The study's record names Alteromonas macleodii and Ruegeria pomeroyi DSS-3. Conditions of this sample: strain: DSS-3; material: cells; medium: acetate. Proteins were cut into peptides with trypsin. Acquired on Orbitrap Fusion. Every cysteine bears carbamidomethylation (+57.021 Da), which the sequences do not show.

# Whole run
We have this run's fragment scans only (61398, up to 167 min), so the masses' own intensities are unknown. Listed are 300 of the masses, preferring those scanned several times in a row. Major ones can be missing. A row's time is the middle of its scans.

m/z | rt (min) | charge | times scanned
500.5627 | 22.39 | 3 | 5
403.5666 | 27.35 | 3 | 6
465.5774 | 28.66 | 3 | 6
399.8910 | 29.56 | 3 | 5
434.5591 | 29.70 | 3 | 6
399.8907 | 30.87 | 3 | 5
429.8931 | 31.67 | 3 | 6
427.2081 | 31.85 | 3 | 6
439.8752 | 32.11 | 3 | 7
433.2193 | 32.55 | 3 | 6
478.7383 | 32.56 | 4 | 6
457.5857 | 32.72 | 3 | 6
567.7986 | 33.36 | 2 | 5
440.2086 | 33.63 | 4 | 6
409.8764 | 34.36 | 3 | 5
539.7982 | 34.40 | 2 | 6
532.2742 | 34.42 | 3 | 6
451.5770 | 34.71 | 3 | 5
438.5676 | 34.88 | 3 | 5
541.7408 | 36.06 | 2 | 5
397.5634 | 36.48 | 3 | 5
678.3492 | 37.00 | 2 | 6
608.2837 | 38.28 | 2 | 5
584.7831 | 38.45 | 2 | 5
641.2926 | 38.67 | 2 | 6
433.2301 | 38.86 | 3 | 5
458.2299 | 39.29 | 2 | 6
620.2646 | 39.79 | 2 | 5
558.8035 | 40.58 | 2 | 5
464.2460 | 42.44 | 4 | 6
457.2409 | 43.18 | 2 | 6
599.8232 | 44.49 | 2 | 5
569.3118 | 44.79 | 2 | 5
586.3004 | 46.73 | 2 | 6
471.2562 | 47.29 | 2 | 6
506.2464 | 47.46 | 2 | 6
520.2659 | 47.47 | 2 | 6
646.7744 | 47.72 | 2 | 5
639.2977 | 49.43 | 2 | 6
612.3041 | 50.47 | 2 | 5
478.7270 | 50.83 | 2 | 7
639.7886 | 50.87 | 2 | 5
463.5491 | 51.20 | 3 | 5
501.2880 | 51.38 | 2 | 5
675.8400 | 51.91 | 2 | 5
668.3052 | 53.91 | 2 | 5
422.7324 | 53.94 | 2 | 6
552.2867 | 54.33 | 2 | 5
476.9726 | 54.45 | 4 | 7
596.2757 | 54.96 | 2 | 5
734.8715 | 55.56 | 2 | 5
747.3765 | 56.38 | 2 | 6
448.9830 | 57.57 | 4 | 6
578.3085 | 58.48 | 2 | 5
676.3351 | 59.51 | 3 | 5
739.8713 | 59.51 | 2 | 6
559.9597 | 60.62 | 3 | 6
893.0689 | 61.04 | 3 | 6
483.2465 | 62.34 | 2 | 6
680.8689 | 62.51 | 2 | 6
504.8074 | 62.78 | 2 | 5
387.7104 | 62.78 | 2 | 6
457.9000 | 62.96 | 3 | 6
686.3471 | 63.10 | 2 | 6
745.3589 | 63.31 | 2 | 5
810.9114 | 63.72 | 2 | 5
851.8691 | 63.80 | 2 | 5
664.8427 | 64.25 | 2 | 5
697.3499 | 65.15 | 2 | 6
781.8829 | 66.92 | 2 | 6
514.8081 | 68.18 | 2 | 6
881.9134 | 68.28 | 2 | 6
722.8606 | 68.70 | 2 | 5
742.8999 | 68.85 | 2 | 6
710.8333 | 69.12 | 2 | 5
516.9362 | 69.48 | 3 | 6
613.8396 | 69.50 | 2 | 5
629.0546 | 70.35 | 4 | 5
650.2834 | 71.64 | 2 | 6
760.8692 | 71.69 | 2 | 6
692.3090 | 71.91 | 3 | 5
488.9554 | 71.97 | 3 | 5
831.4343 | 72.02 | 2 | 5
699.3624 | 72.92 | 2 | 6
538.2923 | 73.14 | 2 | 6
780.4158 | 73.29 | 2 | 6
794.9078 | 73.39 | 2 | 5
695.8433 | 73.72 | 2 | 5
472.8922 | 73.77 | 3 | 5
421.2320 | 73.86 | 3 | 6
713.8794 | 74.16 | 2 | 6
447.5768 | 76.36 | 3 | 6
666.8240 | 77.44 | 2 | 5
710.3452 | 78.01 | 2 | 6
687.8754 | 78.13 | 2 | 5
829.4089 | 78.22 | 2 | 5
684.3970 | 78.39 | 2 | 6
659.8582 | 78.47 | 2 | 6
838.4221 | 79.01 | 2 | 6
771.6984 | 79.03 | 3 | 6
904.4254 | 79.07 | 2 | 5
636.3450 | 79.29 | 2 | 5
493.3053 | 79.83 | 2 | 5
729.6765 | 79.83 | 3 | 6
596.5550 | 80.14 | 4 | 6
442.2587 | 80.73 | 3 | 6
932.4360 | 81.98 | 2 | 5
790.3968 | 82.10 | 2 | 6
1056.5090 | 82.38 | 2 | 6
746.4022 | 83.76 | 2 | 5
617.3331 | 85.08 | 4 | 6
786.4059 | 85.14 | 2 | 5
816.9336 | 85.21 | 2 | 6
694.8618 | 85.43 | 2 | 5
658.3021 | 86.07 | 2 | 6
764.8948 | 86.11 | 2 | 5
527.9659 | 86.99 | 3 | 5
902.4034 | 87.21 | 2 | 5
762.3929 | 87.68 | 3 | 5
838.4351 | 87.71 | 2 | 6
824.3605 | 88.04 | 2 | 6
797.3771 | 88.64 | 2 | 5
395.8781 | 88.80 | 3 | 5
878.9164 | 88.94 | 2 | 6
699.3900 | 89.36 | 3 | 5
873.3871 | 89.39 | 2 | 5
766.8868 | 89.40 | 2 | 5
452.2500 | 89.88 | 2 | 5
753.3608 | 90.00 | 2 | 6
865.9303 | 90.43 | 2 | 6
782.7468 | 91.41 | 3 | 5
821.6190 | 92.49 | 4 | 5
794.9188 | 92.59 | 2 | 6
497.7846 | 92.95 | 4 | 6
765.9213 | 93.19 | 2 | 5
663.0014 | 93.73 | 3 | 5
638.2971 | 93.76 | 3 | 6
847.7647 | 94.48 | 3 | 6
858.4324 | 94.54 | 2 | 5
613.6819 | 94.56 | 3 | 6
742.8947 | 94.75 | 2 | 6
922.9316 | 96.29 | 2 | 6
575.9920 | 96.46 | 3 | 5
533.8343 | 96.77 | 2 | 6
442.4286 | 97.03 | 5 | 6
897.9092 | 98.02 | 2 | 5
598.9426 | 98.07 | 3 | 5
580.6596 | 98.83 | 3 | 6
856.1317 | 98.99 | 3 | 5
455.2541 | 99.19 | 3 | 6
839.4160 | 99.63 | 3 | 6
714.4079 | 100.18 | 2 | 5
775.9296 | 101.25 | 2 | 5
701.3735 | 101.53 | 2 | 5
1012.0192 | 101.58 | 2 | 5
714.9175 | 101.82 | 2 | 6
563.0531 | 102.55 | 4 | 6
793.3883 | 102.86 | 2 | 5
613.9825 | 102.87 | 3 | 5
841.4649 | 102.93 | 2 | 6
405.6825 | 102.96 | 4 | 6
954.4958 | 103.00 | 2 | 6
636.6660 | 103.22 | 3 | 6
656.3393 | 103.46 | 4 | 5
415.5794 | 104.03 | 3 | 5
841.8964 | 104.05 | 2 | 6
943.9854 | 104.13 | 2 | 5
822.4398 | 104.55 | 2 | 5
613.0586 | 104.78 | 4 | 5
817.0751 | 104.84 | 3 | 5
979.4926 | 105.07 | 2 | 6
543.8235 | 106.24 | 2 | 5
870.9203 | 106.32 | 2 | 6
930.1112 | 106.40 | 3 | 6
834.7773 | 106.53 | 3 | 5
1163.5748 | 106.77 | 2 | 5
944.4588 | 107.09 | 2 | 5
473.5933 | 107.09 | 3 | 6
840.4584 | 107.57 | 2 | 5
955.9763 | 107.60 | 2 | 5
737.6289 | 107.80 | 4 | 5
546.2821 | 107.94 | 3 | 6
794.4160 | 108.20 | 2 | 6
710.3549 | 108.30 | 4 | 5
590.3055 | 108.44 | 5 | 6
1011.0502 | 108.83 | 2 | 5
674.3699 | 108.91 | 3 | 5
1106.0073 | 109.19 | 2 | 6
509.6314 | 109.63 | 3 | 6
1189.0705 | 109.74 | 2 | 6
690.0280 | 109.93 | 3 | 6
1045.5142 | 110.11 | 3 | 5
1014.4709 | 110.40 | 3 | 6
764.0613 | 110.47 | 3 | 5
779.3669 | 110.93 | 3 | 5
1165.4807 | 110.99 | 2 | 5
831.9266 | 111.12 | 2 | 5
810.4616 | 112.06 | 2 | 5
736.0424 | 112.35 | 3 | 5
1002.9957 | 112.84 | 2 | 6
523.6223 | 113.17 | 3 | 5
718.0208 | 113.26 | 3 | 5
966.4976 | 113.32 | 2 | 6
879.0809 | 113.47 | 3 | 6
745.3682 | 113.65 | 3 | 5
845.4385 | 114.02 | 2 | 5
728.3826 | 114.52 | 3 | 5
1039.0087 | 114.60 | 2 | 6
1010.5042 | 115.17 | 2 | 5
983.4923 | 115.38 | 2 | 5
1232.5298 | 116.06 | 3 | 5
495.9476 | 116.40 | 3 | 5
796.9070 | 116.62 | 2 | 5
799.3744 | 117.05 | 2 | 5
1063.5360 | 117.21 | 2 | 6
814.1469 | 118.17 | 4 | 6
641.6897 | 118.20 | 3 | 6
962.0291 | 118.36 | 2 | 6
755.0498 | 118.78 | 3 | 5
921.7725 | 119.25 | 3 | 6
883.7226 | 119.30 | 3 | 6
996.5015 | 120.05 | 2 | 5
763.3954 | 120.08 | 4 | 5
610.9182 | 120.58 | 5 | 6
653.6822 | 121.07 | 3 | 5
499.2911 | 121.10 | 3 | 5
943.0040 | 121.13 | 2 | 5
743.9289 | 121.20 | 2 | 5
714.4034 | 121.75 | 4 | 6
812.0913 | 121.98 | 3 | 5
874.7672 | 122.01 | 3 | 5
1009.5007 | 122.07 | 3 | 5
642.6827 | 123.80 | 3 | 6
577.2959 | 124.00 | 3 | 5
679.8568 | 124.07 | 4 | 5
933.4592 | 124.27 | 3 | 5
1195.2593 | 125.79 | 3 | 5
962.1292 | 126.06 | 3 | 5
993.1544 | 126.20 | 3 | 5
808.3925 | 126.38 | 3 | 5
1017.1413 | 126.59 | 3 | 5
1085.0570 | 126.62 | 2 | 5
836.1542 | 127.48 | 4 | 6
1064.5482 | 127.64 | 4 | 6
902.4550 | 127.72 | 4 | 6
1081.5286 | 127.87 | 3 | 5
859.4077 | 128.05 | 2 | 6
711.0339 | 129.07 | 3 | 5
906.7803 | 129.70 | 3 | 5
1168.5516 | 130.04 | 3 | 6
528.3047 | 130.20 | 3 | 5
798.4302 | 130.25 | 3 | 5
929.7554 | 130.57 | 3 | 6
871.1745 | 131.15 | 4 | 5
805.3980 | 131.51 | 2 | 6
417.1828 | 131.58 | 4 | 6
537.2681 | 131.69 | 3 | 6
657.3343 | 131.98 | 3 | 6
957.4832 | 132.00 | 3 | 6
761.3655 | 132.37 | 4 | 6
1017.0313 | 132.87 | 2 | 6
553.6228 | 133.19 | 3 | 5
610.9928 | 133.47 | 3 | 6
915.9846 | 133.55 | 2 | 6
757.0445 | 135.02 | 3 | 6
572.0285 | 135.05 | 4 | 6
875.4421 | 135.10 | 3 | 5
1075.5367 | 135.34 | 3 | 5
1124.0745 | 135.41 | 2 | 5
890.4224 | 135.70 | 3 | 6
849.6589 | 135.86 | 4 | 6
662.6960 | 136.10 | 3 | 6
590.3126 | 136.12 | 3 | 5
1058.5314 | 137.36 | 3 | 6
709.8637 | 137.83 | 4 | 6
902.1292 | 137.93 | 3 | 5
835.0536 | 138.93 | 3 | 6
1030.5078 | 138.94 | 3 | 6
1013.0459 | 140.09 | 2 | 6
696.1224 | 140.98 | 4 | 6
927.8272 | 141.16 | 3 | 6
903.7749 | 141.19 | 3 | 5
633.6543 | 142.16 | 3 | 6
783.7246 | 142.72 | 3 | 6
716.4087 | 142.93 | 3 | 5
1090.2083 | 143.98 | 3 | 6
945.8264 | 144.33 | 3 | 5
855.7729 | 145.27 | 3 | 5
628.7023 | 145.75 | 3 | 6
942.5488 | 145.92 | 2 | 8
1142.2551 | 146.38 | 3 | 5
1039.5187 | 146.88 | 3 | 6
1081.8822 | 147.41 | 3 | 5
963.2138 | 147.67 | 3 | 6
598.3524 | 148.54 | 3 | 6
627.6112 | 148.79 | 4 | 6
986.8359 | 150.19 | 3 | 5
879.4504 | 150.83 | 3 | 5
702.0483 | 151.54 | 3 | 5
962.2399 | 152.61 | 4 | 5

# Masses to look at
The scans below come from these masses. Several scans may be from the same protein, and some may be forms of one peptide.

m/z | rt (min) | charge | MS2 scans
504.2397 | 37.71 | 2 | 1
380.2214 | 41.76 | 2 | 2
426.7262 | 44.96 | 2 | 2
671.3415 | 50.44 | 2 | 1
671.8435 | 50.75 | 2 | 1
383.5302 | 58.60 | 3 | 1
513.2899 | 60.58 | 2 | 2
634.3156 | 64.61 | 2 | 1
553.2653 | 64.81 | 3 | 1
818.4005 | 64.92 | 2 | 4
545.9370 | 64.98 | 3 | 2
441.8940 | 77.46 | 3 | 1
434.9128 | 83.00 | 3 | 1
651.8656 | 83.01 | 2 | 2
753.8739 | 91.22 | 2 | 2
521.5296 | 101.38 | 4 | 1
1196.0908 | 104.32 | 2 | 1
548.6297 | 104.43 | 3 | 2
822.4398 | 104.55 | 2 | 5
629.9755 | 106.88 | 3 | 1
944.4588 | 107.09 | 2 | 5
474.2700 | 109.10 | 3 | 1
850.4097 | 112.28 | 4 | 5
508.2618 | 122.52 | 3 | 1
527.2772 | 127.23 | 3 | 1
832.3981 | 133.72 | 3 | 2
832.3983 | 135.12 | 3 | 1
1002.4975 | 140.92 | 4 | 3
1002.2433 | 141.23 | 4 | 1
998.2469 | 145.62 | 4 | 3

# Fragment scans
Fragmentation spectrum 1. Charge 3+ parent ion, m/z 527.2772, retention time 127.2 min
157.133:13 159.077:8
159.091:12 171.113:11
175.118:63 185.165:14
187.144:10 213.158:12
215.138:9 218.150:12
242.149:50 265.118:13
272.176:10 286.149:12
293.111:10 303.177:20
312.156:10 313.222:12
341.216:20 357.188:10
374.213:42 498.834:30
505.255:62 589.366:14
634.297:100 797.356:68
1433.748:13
Matched peaks:
175.12 → y1
303.18 → y2
374.21 → y3
505.26 → y4
634.30 → y5
797.36 → y6
242.15 → b3
341.22 → b4
286.15 → y2-NH3
357.19 → y3-NH3
1433.75 → y12-H2O
313.22 → a4
171.11 → internal-GL
185.17 → internal-LV-CO
187.14 → internal-TL-CO
213.16 → internal-LV
215.14 → internal-TL
265.12 → internal-YE-CO
293.11 → internal-YE
Best hit: AGLVIDTLYEMAQR
Reliability: very high

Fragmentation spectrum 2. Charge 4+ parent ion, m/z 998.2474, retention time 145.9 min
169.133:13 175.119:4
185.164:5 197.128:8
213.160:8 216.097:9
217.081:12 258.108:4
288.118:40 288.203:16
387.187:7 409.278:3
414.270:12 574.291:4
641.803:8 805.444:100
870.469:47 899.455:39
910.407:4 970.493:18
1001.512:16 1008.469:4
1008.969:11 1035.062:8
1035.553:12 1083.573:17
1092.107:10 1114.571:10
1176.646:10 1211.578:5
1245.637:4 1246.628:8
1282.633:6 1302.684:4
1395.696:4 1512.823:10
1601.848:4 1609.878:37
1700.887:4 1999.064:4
Matched peaks:
175.12 → y1
288.20 → y2
870.47 → y8
1001.51 → y9
1245.64 → y11
213.16 → b2
409.28 → b4
185.16 → a2
Best hit: VLPVPMMNIINGGEHADNPIDIQEFMIMPVAAEDIR
Reliability: low
Probably co-isolated: AGEQFEAHDLLALAEDSLLAPLDAEAQR, 3+, precursor 998.49. Ions: b3 258.11, y5 574.29, y8 899.46, y9 970.49, y10 1083.57, b13 1395.70

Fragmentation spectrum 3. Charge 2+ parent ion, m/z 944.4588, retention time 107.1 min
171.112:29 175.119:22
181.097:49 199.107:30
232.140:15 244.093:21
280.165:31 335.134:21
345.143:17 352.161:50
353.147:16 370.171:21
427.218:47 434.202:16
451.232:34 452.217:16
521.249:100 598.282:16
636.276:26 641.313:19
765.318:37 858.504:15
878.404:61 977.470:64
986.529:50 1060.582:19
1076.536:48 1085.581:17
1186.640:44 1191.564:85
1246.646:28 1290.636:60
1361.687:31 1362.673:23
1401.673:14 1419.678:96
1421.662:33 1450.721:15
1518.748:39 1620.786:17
Matched peaks:
175.12 → y1
232.14 → y2
521.25 → y5
636.28 → y6
765.32 → y7
878.40 → y8
977.47 → y9
1076.54 → y10
1191.56 → y11
1290.64 → y12
1419.68 → y13
1518.75 → y14
370.17 → b4
598.28 → b6
1401.67 → y13-H2O
352.16 → b4-H2O
353.15 → b4-NH3
451.23 → b5-H2O
452.22 → b5-NH3
171.11 → internal-PT-CO
181.10 → internal-PT-H2O
199.11 → internal-PT
427.22 → internal-PTVE
641.31 → internal-PTVEVD
Best hit: GNPTVEVDVVLEDGTMGR
Reliability: very high

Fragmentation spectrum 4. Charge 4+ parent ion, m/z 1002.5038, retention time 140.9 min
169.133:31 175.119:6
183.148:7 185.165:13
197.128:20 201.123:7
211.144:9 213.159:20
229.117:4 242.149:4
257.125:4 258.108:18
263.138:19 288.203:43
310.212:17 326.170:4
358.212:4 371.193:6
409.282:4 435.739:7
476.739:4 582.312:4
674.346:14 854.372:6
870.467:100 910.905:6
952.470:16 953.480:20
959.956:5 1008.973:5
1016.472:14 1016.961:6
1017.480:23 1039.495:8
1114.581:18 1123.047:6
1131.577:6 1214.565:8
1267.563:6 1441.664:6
Matched peaks:
175.12 → y1
288.20 → y2
674.35 → y6
870.47 → y8
435.74 → y8 2+
1114.58 → y10
1441.66 → y26 2+
213.16 → b2
310.21 → b3
409.28 → b4
959.96 → b18 2+
185.17 → a2
169.13 → internal-PV-CO
183.15 → internal-LP-CO
197.13 → internal-PV
201.12 → internal-ID-CO
211.14 → internal-LP
229.12 → internal-ID
242.15 → internal-IQ
258.11 → internal-QE
326.17 → internal-PID
371.19 → internal-IQE
Best hit: VLPVPMM(ox)NIINGGEHADNPIDIQEFMIMPVAAEDIR at M+1
Reliability: low
Other candidates: VLPVPM(ox)MNIINGGEHADNPIDIQEFMIMPVAAEDIR at M+1 (very low)

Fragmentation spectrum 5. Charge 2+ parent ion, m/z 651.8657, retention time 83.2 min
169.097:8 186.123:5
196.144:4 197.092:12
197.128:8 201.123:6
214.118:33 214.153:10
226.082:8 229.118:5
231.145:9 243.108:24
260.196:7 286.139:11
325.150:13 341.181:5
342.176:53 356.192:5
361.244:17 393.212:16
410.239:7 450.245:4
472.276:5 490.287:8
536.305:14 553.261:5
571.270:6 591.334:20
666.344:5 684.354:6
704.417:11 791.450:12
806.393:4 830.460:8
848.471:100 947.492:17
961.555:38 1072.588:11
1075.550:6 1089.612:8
Matched peaks:
260.20 → y2
361.24 → y3
490.29 → y4
591.33 → y5
704.42 → y6
791.45 → y7
848.47 → y8
961.56 → y9
1089.61 → y10
214.12 → b2
342.18 → b3
472.28 → y4-H2O
830.46 → y8-H2O
1072.59 → y10-NH3
536.31 → y10-H2O 2+
197.09 → b2-NH3
325.15 → b3-NH3
186.12 → a2
201.12 → internal-SL
243.11 → internal-NQ
356.19 → internal-NQI
Best hit: VNQIGSLTETLK
Reliability: very high
Probably co-isolated: VEGAPTLADFQR, 2+, precursor 652.33. Ions: b2 229.12, b3 286.14, y3 450.25, y8 947.49, y10 1075.55

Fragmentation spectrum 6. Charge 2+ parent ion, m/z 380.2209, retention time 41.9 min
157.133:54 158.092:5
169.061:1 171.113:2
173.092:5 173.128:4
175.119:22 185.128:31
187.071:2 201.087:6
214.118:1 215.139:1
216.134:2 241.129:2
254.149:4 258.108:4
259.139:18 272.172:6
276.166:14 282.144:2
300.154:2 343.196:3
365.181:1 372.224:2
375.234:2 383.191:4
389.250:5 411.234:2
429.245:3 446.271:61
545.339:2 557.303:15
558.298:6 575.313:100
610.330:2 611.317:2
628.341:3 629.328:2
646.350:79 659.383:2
Matched peaks:
175.12 → y1
276.17 → y2
389.25 → y3
446.27 → y4
575.31 → y5
646.35 → y6
185.13 → b2
158.09 → y1-NH3
259.14 → y2-NH3
372.22 → y3-NH3
429.25 → y4-NH3
557.30 → y5-H2O
628.34 → y6-H2O
629.33 → y6-NH3
157.13 → a2
169.06 → internal-EG-H2O
171.11 → internal-GI
173.09 → internal-AE-CO
187.07 → internal-EG
201.09 → internal-AE
215.14 → internal-IT
258.11 → internal-AEG
282.14 → internal-EGI-H2O
300.15 → internal-EGI
Best hit: LAEGITR
Reliability: very high

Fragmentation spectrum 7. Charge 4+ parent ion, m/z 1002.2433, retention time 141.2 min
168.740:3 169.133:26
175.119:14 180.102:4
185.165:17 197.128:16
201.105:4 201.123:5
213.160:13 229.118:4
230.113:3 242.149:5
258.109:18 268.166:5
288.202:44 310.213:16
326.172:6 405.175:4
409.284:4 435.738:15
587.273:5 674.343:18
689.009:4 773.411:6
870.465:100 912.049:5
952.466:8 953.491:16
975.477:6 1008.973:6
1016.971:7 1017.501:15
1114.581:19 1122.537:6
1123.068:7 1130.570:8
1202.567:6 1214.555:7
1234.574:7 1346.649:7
Matched peaks:
175.12 → y1
288.20 → y2
674.34 → y6
773.41 → y7
870.47 → y8
435.74 → y8 2+
1017.50 → y9
1130.57 → y10
1202.57 → y21 2+
213.16 → b2
310.21 → b3
409.28 → b4
185.17 → a2
169.13 → internal-PV-CO
197.13 → internal-PV
201.12 → internal-ID-CO
229.12 → internal-ID
230.11 → internal-QE-CO
242.15 → internal-IQ
258.11 → internal-QE
268.17 → internal-PVA
326.17 → internal-PID
405.18 → internal-QEF
Best hit: VLPVPMMNIINGGEHADNPIDIQEFMIM(ox)PVAAEDIR
Reliability: low
Other candidates: VLPVPMM(ox)NIINGGEHADNPIDIQEFMIMPVAAEDIR (very low); VLPVPM(ox)MNIINGGEHADNPIDIQEFMIMPVAAEDIR (very low); VLPVPMMNIINGGEHADNPIDIQEFM(ox)IMPVAAEDIR (very low)

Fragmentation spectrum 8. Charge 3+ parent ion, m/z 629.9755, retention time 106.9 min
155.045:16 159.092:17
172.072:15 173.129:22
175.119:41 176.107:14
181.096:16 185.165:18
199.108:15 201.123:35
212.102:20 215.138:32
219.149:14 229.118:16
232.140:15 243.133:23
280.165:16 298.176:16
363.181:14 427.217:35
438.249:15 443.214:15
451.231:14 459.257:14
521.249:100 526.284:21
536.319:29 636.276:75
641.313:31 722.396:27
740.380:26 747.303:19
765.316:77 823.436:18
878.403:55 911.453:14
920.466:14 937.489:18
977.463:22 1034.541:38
Same neutral mass as scan 3, in a different charge state and at about the same time. The peaks in common include that scan's y1, y2, y5, y6, y7, y8 and y9.
Matched peaks:
175.12 → y1
232.14 → y2
363.18 → y3
521.25 → y5
636.28 → y6
765.32 → y7
878.40 → y8
977.46 → y9
172.07 → b2
911.45 → b9
747.30 → y7-H2O
155.05 → b2-NH3
451.23 → b5-H2O
173.13 → internal-TV-CO
181.10 → internal-PT-H2O
199.11 → internal-PT
201.12 → internal-TV
212.10 → internal-NP
215.14 → internal-LE-CO
229.12 → internal-VE
243.13 → internal-LE
280.17 → internal-PTV-H2O
298.18 → internal-PTV
427.22 → internal-PTVE
443.21 → internal-VEVD
526.28 → internal-PTVEV
641.31 → internal-PTVEVD
Best hit: GNPTVEVDVVLEDGTMGR
Reliability: very high
Probably co-isolated: TKPLSEVTPNTWTFLR, 3+, precursor 630.68. Ions: y4 536.32, y5 722.40, y7 937.49, y8 1034.54

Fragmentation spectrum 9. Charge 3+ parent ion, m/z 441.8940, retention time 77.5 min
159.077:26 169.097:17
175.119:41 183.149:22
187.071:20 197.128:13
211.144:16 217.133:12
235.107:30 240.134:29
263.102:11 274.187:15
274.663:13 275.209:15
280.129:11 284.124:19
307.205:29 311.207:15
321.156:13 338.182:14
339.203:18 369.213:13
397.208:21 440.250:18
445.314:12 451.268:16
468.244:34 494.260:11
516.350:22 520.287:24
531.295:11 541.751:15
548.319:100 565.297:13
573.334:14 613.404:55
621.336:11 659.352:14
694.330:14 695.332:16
Matched peaks:
175.12 → y1
338.18 → y2
451.27 → y3
548.32 → y4
274.66 → y4 2+
321.16 → y2-NH3
531.30 → y4-NH3
659.35 → y5-NH3
339.20 → internal-QPL
Best hit: AAADFTAQPLYR
Reliability: high

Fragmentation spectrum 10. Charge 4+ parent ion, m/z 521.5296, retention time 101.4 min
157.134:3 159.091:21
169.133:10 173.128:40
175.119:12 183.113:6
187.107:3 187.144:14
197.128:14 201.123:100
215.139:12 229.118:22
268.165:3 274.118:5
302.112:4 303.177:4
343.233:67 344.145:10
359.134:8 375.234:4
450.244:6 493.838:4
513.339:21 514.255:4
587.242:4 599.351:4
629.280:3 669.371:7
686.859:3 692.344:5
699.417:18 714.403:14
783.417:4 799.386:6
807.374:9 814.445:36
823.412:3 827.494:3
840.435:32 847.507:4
Matched peaks:
175.12 → y1
514.26 → y4
629.28 → y5
799.39 → y7
669.37 → b13-H2O 2+
Best hit: VNQIGSLTETLKAVDMAHR
Reliability: low
Probably co-isolated: DLDWGIPVK, 2+, precursor 521.78. Ions: b2 229.12, y3 343.23, b3 344.15, y5 513.34, b5 587.24, y6 699.42, y7 814.45

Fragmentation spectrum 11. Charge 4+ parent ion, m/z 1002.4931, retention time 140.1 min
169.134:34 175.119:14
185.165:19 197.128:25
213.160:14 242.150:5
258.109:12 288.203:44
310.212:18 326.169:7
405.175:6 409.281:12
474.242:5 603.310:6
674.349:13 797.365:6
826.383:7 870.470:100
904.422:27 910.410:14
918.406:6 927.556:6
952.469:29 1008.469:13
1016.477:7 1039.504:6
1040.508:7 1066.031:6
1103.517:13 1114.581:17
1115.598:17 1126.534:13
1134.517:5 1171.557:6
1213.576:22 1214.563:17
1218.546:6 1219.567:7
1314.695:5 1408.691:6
Matched peaks:
175.12 → y1
288.20 → y2
603.31 → y5
674.35 → y6
870.47 → y8
1114.58 → y10
1408.69 → y12
213.16 → b2
310.21 → b3
409.28 → b4
952.47 → b18 2+
185.17 → a2
169.13 → internal-PV-CO
197.13 → internal-PV
242.15 → internal-IQ
258.11 → internal-QE
326.17 → internal-PID
405.18 → internal-QEF
Best hit: VLPVPMMNIIN(deam)GGEHADNPIDIQEFM(ox)IMPVAAEDIR
Reliability: low
Other candidates: VLPVPMMNIINGGEHADNPIDIQEFM(ox)IMPVAAEDIR at M+1 (very low); VLPVPMMN(deam)IINGGEHADNPIDIQEFM(ox)IMPVAAEDIR (very low); VLPVPMMNIINGGEHADN(deam)PIDIQEFM(ox)IMPVAAEDIR (very low)

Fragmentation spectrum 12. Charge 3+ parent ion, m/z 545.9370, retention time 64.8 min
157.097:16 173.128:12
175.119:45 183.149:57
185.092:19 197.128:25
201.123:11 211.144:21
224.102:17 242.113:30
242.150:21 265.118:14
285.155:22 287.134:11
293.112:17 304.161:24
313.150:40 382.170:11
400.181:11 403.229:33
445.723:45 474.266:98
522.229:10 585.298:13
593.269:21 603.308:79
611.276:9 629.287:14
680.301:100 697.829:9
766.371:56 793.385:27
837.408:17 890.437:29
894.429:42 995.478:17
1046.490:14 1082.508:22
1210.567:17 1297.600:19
Matched peaks:
175.12 → y1
304.16 → y2
403.23 → y3
474.27 → y4
603.31 → y5
766.37 → y6
837.41 → y7
894.43 → y8
995.48 → y9
1082.51 → y10
1210.57 → y12
1297.60 → y13
697.83 → y14 2+
242.15 → b3
287.13 → y2-NH3
585.30 → y5-H2O
157.10 → internal-PS-CO
185.09 → internal-PS
197.13 → internal-VP
224.10 → internal-PSG-H2O
242.11 → internal-PSG
265.12 → internal-YE-CO
293.11 → internal-YE
313.15 → internal-PSGA
400.18 → internal-PSGAS
Best hit: AAVPSGASTGAYEAVER
Reliability: very high

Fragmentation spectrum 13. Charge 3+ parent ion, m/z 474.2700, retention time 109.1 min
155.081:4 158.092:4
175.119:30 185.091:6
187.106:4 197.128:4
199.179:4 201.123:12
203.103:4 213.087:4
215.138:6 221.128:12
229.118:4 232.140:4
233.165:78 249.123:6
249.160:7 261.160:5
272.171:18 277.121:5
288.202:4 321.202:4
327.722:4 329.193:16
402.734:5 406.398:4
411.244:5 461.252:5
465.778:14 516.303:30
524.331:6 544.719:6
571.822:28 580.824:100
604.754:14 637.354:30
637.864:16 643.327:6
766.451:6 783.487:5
Matched peaks:
175.12 → y1
272.17 → y2
327.72 → y5 2+
783.49 → y6
465.78 → y7 2+
516.30 → y8 2+
580.82 → y9 2+
261.16 → b2
158.09 → y1-NH3
411.24 → y3-NH3
524.33 → y4-NH3
766.45 → y6-NH3
571.82 → y9-H2O 2+
233.17 → a2
221.13 → internal-TF-CO
249.12 → internal-TF
Best hit: FLETFELLRPR
Reliability: very high

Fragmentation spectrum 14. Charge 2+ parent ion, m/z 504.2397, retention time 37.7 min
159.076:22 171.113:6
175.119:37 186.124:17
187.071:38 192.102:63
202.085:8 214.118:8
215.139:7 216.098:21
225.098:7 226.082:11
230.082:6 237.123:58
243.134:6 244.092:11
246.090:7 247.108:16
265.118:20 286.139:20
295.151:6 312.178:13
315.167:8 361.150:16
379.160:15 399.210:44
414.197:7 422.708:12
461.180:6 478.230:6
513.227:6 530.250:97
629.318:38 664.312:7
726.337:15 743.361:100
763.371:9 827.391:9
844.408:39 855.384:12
Matched peaks:
175.12 → y1
312.18 → y2
399.21 → y3
530.25 → y4
629.32 → y5
315.17 → y5 2+
743.36 → y6
844.41 → y7
422.71 → y7 2+
265.12 → b2
379.16 → b3
478.23 → b4
295.15 → y2-NH3
513.23 → y4-NH3
726.34 → y6-NH3
414.20 → y7-NH3 2+
247.11 → b2-H2O
361.15 → b3-H2O
237.12 → a2
186.12 → internal-NV-CO
214.12 → internal-NV
216.10 → internal-TN
225.10 → internal-SH
Best hit: YTNVMSHR
Reliability: very high

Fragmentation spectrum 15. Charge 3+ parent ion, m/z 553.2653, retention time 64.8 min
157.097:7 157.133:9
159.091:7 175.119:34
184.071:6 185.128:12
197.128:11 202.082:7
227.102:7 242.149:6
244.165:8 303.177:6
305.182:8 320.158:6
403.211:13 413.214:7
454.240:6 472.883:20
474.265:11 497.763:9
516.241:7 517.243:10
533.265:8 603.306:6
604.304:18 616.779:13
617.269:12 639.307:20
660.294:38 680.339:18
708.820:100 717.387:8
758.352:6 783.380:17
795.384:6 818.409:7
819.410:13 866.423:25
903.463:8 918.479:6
Matched peaks:
175.12 → y1
474.27 → y4
616.78 → y12 2+
660.29 → y13 2+
708.82 → y14 2+
472.88 → y14 3+
758.35 → y15 2+
242.15 → b3
Best hit: AAVPSGASTGAYEAVER + a sodium ion in place of a proton (+21.982 Da) (site open)
Reliability: low

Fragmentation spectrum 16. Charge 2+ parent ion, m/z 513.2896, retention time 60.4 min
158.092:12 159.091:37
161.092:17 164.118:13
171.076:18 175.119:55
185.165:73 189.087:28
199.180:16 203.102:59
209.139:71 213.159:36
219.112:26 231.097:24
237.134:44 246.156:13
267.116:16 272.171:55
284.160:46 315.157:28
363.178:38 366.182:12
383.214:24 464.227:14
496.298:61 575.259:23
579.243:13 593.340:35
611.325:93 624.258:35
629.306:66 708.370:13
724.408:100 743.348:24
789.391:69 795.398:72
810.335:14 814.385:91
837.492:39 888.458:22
Matched peaks:
175.12 → y1
246.16 → y2
383.21 → y3
496.30 → y4
611.33 → y5
724.41 → y6
837.49 → y7
189.09 → b2
158.09 → y1-NH3
171.08 → b2-H2O
284.16 → b3-H2O
161.09 → a2
Best hit: STIIDIHAR
Reliability: very high
Probably co-isolated: HVTIPDMGR, 2+, precursor 513.26. Ions: b2 237.13, y3 363.18, y5 575.26, y7 789.39, y8 888.46

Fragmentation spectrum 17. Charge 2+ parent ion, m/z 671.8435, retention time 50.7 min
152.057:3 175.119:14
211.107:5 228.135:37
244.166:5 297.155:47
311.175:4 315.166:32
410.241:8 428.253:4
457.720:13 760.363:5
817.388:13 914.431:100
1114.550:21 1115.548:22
Matched peaks:
175.12 → y1
760.36 → y7
817.39 → y8
914.43 → y9
457.72 → y9 2+
1114.55 → y11
228.14 → b2
315.17 → b3
428.25 → b4
211.11 → b2-NH3
297.16 → b3-H2O
410.24 → b4-H2O
1115.55 → y11 13C
Best hit: VQSLPGPTGESNR at M+1
Reliability: very high

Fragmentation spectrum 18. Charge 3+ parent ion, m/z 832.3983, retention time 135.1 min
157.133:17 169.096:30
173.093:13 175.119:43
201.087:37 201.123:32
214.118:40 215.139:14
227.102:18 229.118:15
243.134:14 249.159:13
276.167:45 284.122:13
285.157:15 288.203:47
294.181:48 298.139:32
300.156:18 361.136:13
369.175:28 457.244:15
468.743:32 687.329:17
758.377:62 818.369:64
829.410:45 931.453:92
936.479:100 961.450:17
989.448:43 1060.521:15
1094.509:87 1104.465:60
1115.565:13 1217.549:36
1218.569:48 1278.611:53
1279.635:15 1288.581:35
Matched peaks:
294.18 → y2
457.24 → y3
687.33 → y5
758.38 → y6
829.41 → y7
989.45 → y8
1104.47 → y9
1217.55 → y10
1288.58 → y11
961.45 → y16 2+
818.37 → b8
931.45 → b9
1094.51 → b10
173.09 → internal-AT
201.12 → internal-DI-CO
229.12 → internal-DI
284.12 → internal-PGE
300.16 → internal-ALD
Best hit: AGYKPGEDIYLALDCAATEYFK
Reliability: very high

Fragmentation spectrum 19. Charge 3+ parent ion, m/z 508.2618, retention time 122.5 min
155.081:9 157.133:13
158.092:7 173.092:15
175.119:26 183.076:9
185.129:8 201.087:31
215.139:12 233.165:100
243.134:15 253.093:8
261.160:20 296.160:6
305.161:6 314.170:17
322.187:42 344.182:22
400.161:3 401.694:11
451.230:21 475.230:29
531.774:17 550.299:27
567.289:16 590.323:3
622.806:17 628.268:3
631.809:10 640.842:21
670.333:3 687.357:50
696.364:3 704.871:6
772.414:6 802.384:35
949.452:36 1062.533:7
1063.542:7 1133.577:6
Matched peaks:
175.12 → y1
322.19 → y2
451.23 → y3
550.30 → y4
687.36 → y5
344.18 → y5 2+
802.38 → y6
401.69 → y6 2+
949.45 → y7
475.23 → y7 2+
1062.53 → y8
531.77 → y8 2+
1133.58 → y9
567.29 → y9 2+
631.81 → y10 2+
261.16 → b2
158.09 → y1-NH3
305.16 → y2-NH3
670.33 → y5-NH3
622.81 → y10-H2O 2+
233.17 → a2
157.13 → internal-AL-CO
173.09 → internal-EA-CO
183.08 → internal-EA-H2O
185.13 → internal-AL
201.09 → internal-EA
215.14 → internal-LE-CO
243.13 → internal-LE
253.09 → internal-DH
296.16 → internal-LEA-H2O
314.17 → internal-LEA
400.16 → internal-FDH
1063.54 → y8 13C
Best hit: FLEALFDHVEFR
Reliability: very high

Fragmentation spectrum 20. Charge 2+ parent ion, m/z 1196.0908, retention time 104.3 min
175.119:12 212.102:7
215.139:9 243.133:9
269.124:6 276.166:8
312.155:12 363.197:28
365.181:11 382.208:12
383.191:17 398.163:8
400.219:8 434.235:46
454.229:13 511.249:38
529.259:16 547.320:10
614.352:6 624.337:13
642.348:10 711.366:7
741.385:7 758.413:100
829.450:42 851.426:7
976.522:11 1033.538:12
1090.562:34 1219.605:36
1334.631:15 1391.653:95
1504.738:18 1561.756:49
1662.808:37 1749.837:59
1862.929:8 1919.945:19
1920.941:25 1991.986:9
Matched peaks:
175.12 → y1
276.17 → y2
363.20 → y3
434.24 → y4
547.32 → y5
758.41 → y7
829.45 → y8
976.52 → y9
1033.54 → y10
1090.56 → y11
1219.61 → y12
1334.63 → y13
1391.65 → y14
1504.74 → y15
1561.76 → y16
1662.81 → y17
1749.84 → y18
1862.93 → y19
1919.95 → y20
243.13 → b2
529.26 → b6
642.35 → b7
741.39 → y7-NH3
312.16 → b3-H2O
383.19 → b4-H2O
454.23 → b5-H2O
511.25 → b6-H2O
624.34 → b7-H2O
711.37 → b8-H2O
215.14 → a2
614.35 → a7
212.10 → internal-PN
1920.94 → y20 13C
Best hit: ELSAAGLSTGIGDEGGFAPNIASTR
Reliability: very high

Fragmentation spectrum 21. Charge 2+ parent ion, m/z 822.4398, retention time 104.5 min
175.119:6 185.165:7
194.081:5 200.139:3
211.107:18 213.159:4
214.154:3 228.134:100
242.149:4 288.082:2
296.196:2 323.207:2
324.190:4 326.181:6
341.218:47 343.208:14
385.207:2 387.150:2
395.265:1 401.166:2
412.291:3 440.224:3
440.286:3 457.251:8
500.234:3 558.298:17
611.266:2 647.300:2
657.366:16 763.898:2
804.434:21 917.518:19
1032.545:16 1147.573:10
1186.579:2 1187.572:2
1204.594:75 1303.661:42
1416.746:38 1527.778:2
Matched peaks:
175.12 → y1
343.21 → y3
457.25 → y4
558.30 → y5
657.37 → y6
804.43 → y7
917.52 → y8
1032.55 → y9
1147.57 → y10
1204.59 → y11
1303.66 → y12
1416.75 → y13
228.13 → b2
341.22 → b3
440.29 → b4
326.18 → y3-NH3
440.22 → y4-NH3
1186.58 → y11-H2O
1187.57 → y11-NH3
1527.78 → y14-NH3
763.90 → y14-H2O 2+
211.11 → b2-NH3
323.21 → b3-H2O
324.19 → b3-NH3
200.14 → a2
412.29 → a4
185.17 → internal-LV-CO
213.16 → internal-LV
214.15 → internal-QL-CO
242.15 → internal-QL
288.08 → internal-GDD
385.21 → internal-LVGD
387.15 → internal-VGDD
401.17 → internal-GDDL
Best hit: VQLVGDDLFVTNPAR
Reliability: very high

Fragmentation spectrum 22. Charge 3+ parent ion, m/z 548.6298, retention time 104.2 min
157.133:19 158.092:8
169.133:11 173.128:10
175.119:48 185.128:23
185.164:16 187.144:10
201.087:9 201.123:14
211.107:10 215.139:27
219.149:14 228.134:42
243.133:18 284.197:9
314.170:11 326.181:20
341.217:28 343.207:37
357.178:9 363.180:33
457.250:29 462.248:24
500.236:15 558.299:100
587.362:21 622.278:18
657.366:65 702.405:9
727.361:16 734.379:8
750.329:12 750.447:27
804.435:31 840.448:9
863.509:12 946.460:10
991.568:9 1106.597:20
The same neutral mass as scan 21, at another charge and at about the same time. Shared peaks include that scan's b2, b3, y1, y3, y4, y5, y6 and y7.
Matched peaks:
175.12 → y1
343.21 → y3
457.25 → y4
558.30 → y5
657.37 → y6
804.44 → y7
228.13 → b2
341.22 → b3
727.36 → b7
840.45 → b8
158.09 → y1-NH3
326.18 → y3-NH3
211.11 → b2-NH3
173.13 → internal-VT-CO
201.12 → internal-VT
Best hit: VQLVGDDLFVTNPAR
Reliability: very high
Probably co-isolated: IEALIDQLYGINKR, 3+, precursor 549.31. Ions: b2 243.13, b3 314.17, y5 587.36, y7 863.51, y8 991.57, y9 1106.60

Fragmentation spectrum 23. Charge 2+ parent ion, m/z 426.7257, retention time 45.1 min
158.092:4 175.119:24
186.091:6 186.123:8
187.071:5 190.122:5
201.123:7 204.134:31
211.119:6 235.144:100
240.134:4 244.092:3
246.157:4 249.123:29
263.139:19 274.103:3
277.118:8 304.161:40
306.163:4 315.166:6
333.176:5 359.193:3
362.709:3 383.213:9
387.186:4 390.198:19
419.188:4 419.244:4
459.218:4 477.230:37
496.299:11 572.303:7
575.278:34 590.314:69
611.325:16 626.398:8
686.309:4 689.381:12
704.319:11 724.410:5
Matched peaks:
204.13 → y2
333.18 → y3
390.20 → y4
477.23 → y5
590.31 → y6
689.38 → y7
263.14 → b2
186.12 → y2-H2O
315.17 → y3-H2O
459.22 → y5-H2O
572.30 → y6-H2O
235.14 → a2
187.07 → internal-GE
201.12 → internal-LS
244.09 → internal-GEG
274.10 → internal-SGE
387.19 → internal-LSGE
Best hit: YVLSGEGK
Reliability: very high

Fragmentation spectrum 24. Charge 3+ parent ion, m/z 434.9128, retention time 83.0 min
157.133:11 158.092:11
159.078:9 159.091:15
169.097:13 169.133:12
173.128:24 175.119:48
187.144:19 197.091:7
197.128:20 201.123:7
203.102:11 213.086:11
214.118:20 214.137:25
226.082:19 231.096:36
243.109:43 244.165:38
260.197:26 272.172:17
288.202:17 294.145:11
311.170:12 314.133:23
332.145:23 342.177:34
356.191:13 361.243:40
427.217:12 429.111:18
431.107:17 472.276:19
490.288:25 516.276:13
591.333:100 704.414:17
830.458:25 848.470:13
Same neutral mass as scan 5, in a different charge state and at about the same time. The peaks in common include scan 5's b2, b3, y2, y3, y4, y5, y6 and y8.
Matched peaks:
260.20 → y2
361.24 → y3
490.29 → y4
591.33 → y5
704.41 → y6
848.47 → y8
214.12 → b2
342.18 → b3
472.28 → y4-H2O
830.46 → y8-H2O
197.09 → b2-NH3
314.13 → internal-TET-H2O
332.15 → internal-TET
356.19 → internal-NQI
Best hit: VNQIGSLTETLK
Reliability: very high

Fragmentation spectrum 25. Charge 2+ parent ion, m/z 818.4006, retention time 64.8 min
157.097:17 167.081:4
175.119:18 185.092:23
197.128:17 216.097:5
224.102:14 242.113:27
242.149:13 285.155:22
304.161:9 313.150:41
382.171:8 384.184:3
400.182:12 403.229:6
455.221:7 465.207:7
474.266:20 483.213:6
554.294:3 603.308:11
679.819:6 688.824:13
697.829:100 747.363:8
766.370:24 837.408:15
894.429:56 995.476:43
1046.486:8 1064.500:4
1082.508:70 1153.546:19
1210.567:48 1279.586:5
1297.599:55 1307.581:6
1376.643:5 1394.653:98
Same neutral mass as scan 12, at another charge and at about the same time. Recurring here: scan 12's y6, y7, y8, y9, y10, y12, y13 and y14 2+.
Matched peaks:
175.12 → y1
304.16 → y2
403.23 → y3
474.27 → y4
603.31 → y5
766.37 → y6
837.41 → y7
894.43 → y8
995.48 → y9
1082.51 → y10
1153.55 → y11
1210.57 → y12
1297.60 → y13
1394.65 → y14
697.83 → y14 2+
747.36 → y15 2+
242.15 → b3
554.29 → b7
1064.50 → y10-H2O
1279.59 → y13-H2O
1376.64 → y14-H2O
688.82 → y14-H2O 2+
157.10 → internal-PS-CO
167.08 → internal-PS-H2O
185.09 → internal-PS
197.13 → internal-VP
216.10 → internal-SGA
224.10 → internal-PSG-H2O
242.11 → internal-PSG
313.15 → internal-PSGA
400.18 → internal-PSGAS
Best hit: AAVPSGASTGAYEAVER
Reliability: very high

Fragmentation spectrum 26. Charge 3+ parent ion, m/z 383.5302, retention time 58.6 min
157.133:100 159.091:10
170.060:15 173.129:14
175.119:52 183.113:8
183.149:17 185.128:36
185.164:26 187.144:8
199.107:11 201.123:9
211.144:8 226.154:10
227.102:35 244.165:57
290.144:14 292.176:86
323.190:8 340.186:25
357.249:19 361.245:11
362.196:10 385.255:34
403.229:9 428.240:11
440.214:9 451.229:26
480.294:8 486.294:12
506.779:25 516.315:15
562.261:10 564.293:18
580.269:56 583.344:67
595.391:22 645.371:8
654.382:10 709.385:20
Matched peaks:
361.25 → y3
645.37 → y5
323.19 → y5 2+
480.29 → y4-H2O
428.24 → y7-H2O 2+
440.21 → b5-CH4SO
362.20 → parent-CH4SO 3+
Best hit: M(ox)GAEVFHTLK
Reliability: low
Probably co-isolated: LAPELPK, 2+, precursor 384.24. Ions: b2 185.13, y2 244.17, y3 357.25, y4 486.29, y5 583.34, y6 654.38

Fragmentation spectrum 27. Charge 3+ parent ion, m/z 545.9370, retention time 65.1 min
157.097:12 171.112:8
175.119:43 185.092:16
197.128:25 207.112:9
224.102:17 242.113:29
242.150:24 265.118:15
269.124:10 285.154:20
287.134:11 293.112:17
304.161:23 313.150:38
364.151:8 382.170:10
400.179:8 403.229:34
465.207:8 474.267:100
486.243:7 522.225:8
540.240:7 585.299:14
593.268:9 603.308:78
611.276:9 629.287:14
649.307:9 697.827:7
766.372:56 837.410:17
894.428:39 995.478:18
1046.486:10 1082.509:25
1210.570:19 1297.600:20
The same precursor as scan 12 and at about the same time. Recurring here: that scan's y6, y7, y8, y9, y10, y12, y13 and y14 2+.
Matched peaks:
175.12 → y1
304.16 → y2
403.23 → y3
474.27 → y4
603.31 → y5
766.37 → y6
837.41 → y7
894.43 → y8
995.48 → y9
1082.51 → y10
1210.57 → y12
1297.60 → y13
649.31 → y13 2+
697.83 → y14 2+
242.15 → b3
287.13 → y2-NH3
585.30 → y5-H2O
157.10 → internal-PS-CO
171.11 → internal-AV
185.09 → internal-PS
197.13 → internal-VP
224.10 → internal-PSG-H2O
242.11 → internal-PSG
265.12 → internal-YE-CO
293.11 → internal-YE
313.15 → internal-PSGA
364.15 → internal-AYE
400.18 → internal-PSGAS
Best hit: AAVPSGASTGAYEAVER
Reliability: very high

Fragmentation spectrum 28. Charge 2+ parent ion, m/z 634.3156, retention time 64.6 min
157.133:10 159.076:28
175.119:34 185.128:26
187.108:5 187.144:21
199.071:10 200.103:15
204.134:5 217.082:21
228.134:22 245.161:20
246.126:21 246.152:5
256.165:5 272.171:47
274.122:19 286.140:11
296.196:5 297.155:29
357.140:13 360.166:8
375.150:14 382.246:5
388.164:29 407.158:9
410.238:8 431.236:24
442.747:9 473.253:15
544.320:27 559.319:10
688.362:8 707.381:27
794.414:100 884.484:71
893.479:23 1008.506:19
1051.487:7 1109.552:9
Matched peaks:
175.12 → y1
246.15 → y2
431.24 → y4
544.32 → y5
707.38 → y6
794.41 → y7
893.48 → y8
1008.51 → y9
1109.55 → y10
159.08 → b2
375.15 → b4
357.14 → b4-H2O
157.13 → internal-IA-CO
185.13 → internal-IA
187.11 → internal-VS
199.07 → internal-TD-H2O
217.08 → internal-TD
Best hit: SATDVSYIANAR
Reliability: very high

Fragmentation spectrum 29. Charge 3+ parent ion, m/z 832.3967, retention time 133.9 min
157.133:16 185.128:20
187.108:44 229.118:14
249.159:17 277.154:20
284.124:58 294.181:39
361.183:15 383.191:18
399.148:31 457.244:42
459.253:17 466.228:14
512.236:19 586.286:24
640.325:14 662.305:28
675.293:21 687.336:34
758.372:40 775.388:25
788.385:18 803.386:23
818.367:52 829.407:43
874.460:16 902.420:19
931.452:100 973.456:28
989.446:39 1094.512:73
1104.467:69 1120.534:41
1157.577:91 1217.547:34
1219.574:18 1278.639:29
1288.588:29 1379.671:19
Same precursor as scan 18. Recurring here: that scan's y3, y5, y6, y7, y8, y9, y10 and y11.
Matched peaks:
294.18 → y2
457.24 → y3
586.29 → y4
687.34 → y5
758.37 → y6
829.41 → y7
989.45 → y8
1104.47 → y9
1217.55 → y10
1288.59 → y11
818.37 → b8
931.45 → b9
466.23 → b9 2+
1094.51 → b10
1278.64 → b12
277.15 → y2-NH3
157.13 → internal-LA-CO
185.13 → internal-LA
229.12 → internal-DI
284.12 → internal-PGE
399.15 → internal-PGED
512.24 → internal-PGEDI
Best hit: AGYKPGEDIYLALDCAATEYFK
Reliability: very high

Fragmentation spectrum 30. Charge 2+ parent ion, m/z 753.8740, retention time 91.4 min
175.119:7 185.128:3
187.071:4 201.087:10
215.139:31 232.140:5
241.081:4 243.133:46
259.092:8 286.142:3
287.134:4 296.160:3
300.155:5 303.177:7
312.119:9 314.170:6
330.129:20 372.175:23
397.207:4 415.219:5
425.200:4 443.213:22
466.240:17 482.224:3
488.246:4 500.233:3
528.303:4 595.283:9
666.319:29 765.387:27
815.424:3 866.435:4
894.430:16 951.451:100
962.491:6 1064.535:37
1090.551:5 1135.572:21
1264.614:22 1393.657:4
Matched peaks:
175.12 → y1
232.14 → y2
303.18 → y3
466.24 → y4
595.28 → y5
666.32 → y6
765.39 → y7
894.43 → y8
951.45 → y9
1064.54 → y10
1135.57 → y11
1264.61 → y12
1393.66 → y13
243.13 → b2
372.18 → b3
443.21 → b4
425.20 → b4-H2O
215.14 → a2
415.22 → a4
185.13 → internal-AL
187.07 → internal-GE
201.09 → internal-EA
241.08 → internal-EE-H2O
259.09 → internal-EE
296.16 → internal-EAL-H2O
300.16 → internal-LGE
312.12 → internal-EEA-H2O
314.17 → internal-EAL
330.13 → internal-EEA
Best hit: IEEALGEVAEYAGR
Reliability: very high
Probably co-isolated: ANTMQFDLVSPER, 2+, precursor 754.36. Ions: b3 287.13, y4 488.25, y7 815.42, y8 962.49, y9 1090.55

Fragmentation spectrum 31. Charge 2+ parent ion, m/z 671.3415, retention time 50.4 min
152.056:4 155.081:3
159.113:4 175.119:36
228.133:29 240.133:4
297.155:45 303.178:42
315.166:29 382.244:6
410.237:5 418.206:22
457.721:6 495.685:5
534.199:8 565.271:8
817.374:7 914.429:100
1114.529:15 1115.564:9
Matched peaks:
175.12 → y1
817.37 → y8
914.43 → y9
457.72 → y9 2+
1114.53 → y11
228.13 → b2
315.17 → b3
297.16 → b3-H2O
410.24 → b4-H2O
155.08 → internal-PG
Best hit: VQSLPGPTGESNR
Reliability: high

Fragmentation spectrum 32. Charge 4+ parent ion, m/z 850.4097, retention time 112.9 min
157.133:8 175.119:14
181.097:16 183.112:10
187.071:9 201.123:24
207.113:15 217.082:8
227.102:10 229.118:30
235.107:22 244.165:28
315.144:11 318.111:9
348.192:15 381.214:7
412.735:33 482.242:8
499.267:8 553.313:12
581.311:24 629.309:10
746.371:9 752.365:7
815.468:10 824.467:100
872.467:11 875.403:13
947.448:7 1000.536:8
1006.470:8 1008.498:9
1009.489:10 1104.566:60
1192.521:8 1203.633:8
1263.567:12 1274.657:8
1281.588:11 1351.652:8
Matched peaks: none made
Best hit: unknown

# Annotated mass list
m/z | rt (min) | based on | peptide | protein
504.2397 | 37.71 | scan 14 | YTNVMSHR | eno
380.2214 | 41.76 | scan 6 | LAEGITR | eno
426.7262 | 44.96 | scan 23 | YVLSGEGK | eno
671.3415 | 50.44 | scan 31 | VQSLPGPTGESNR | putA
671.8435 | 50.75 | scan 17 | VQSLPGPTGESNR at M+1 | putA
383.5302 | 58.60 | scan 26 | M(ox)GAEVFHTLK (uncertain) | eno, if the peptide is right
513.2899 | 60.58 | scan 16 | STIIDIHAR | eno
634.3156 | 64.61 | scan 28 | SATDVSYIANAR | putA
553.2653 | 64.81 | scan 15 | AAVPSGASTGAYEAVER + a sodium ion in place of a proton (+21.982 Da) (site open) (only a guess) | eno, if the peptide is right
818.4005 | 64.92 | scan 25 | AAVPSGASTGAYEAVER | eno
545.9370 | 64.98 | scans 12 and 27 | AAVPSGASTGAYEAVER | eno
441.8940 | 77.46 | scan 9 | AAADFTAQPLYR | eno
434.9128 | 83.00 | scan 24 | VNQIGSLTETLK | eno
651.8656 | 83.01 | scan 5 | VNQIGSLTETLK | eno
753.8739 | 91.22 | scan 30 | IEEALGEVAEYAGR | eno
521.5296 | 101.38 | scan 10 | VNQIGSLTETLKAVDMAHR (uncertain) | eno, if the peptide is right
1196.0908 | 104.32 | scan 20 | ELSAAGLSTGIGDEGGFAPNIASTR | eno
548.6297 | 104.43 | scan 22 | VQLVGDDLFVTNPAR | eno
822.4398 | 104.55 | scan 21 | VQLVGDDLFVTNPAR | eno
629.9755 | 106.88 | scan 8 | GNPTVEVDVVLEDGTMGR | eno
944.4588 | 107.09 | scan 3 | GNPTVEVDVVLEDGTMGR | eno
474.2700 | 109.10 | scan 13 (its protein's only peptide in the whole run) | FLETFELLRPR | Diguanylate cyclase, putative (Q5LPV2) (rests on one peptide)
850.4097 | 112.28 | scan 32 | unassigned | -
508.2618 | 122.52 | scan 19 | FLEALFDHVEFR | Uncharacterized protein (A0A850LFI9)
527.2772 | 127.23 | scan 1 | AGLVIDTLYEMAQR | putA
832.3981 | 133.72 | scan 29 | AGYKPGEDIYLALDCAATEYFK | eno
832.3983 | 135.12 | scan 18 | AGYKPGEDIYLALDCAATEYFK | eno
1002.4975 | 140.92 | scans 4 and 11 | VLPVPMM(ox)NIINGGEHADNPIDIQEFMIMPVAAEDIR at M+1 (only a guess) | eno, if the peptide is right
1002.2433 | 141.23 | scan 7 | VLPVPMMNIINGGEHADNPIDIQEFMIM(ox)PVAAEDIR (site uncertain) | eno
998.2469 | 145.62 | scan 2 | VLPVPMMNIINGGEHADNPIDIQEFMIMPVAAEDIR (uncertain) | eno, if the peptide is right

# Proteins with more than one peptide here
- Scans 1, 17, 28 and 31: 3 peptides of Bifunctional protein PutA (putA, Q5LP42). These scans cover residues 319-332, 369-380 and 1008-1020 of its 1134 residues.
- Scans 3, 5, 6, 7, 8, 9, 12, 14, 16, 18, 20, 21, 22, 23, 24, 25, 27, 29 and 30: 13 peptides of Enolase (eno, Q5LQL4). These scans cover residues 2-10, 17-51, 121-132, 141-176, 192-216, 229-250, 254-261, 307-328, 338-349, 359-366 and 407-420 of its 425 residues. Scans 2, 4, 10, 11, 15 and 26 may belong here too.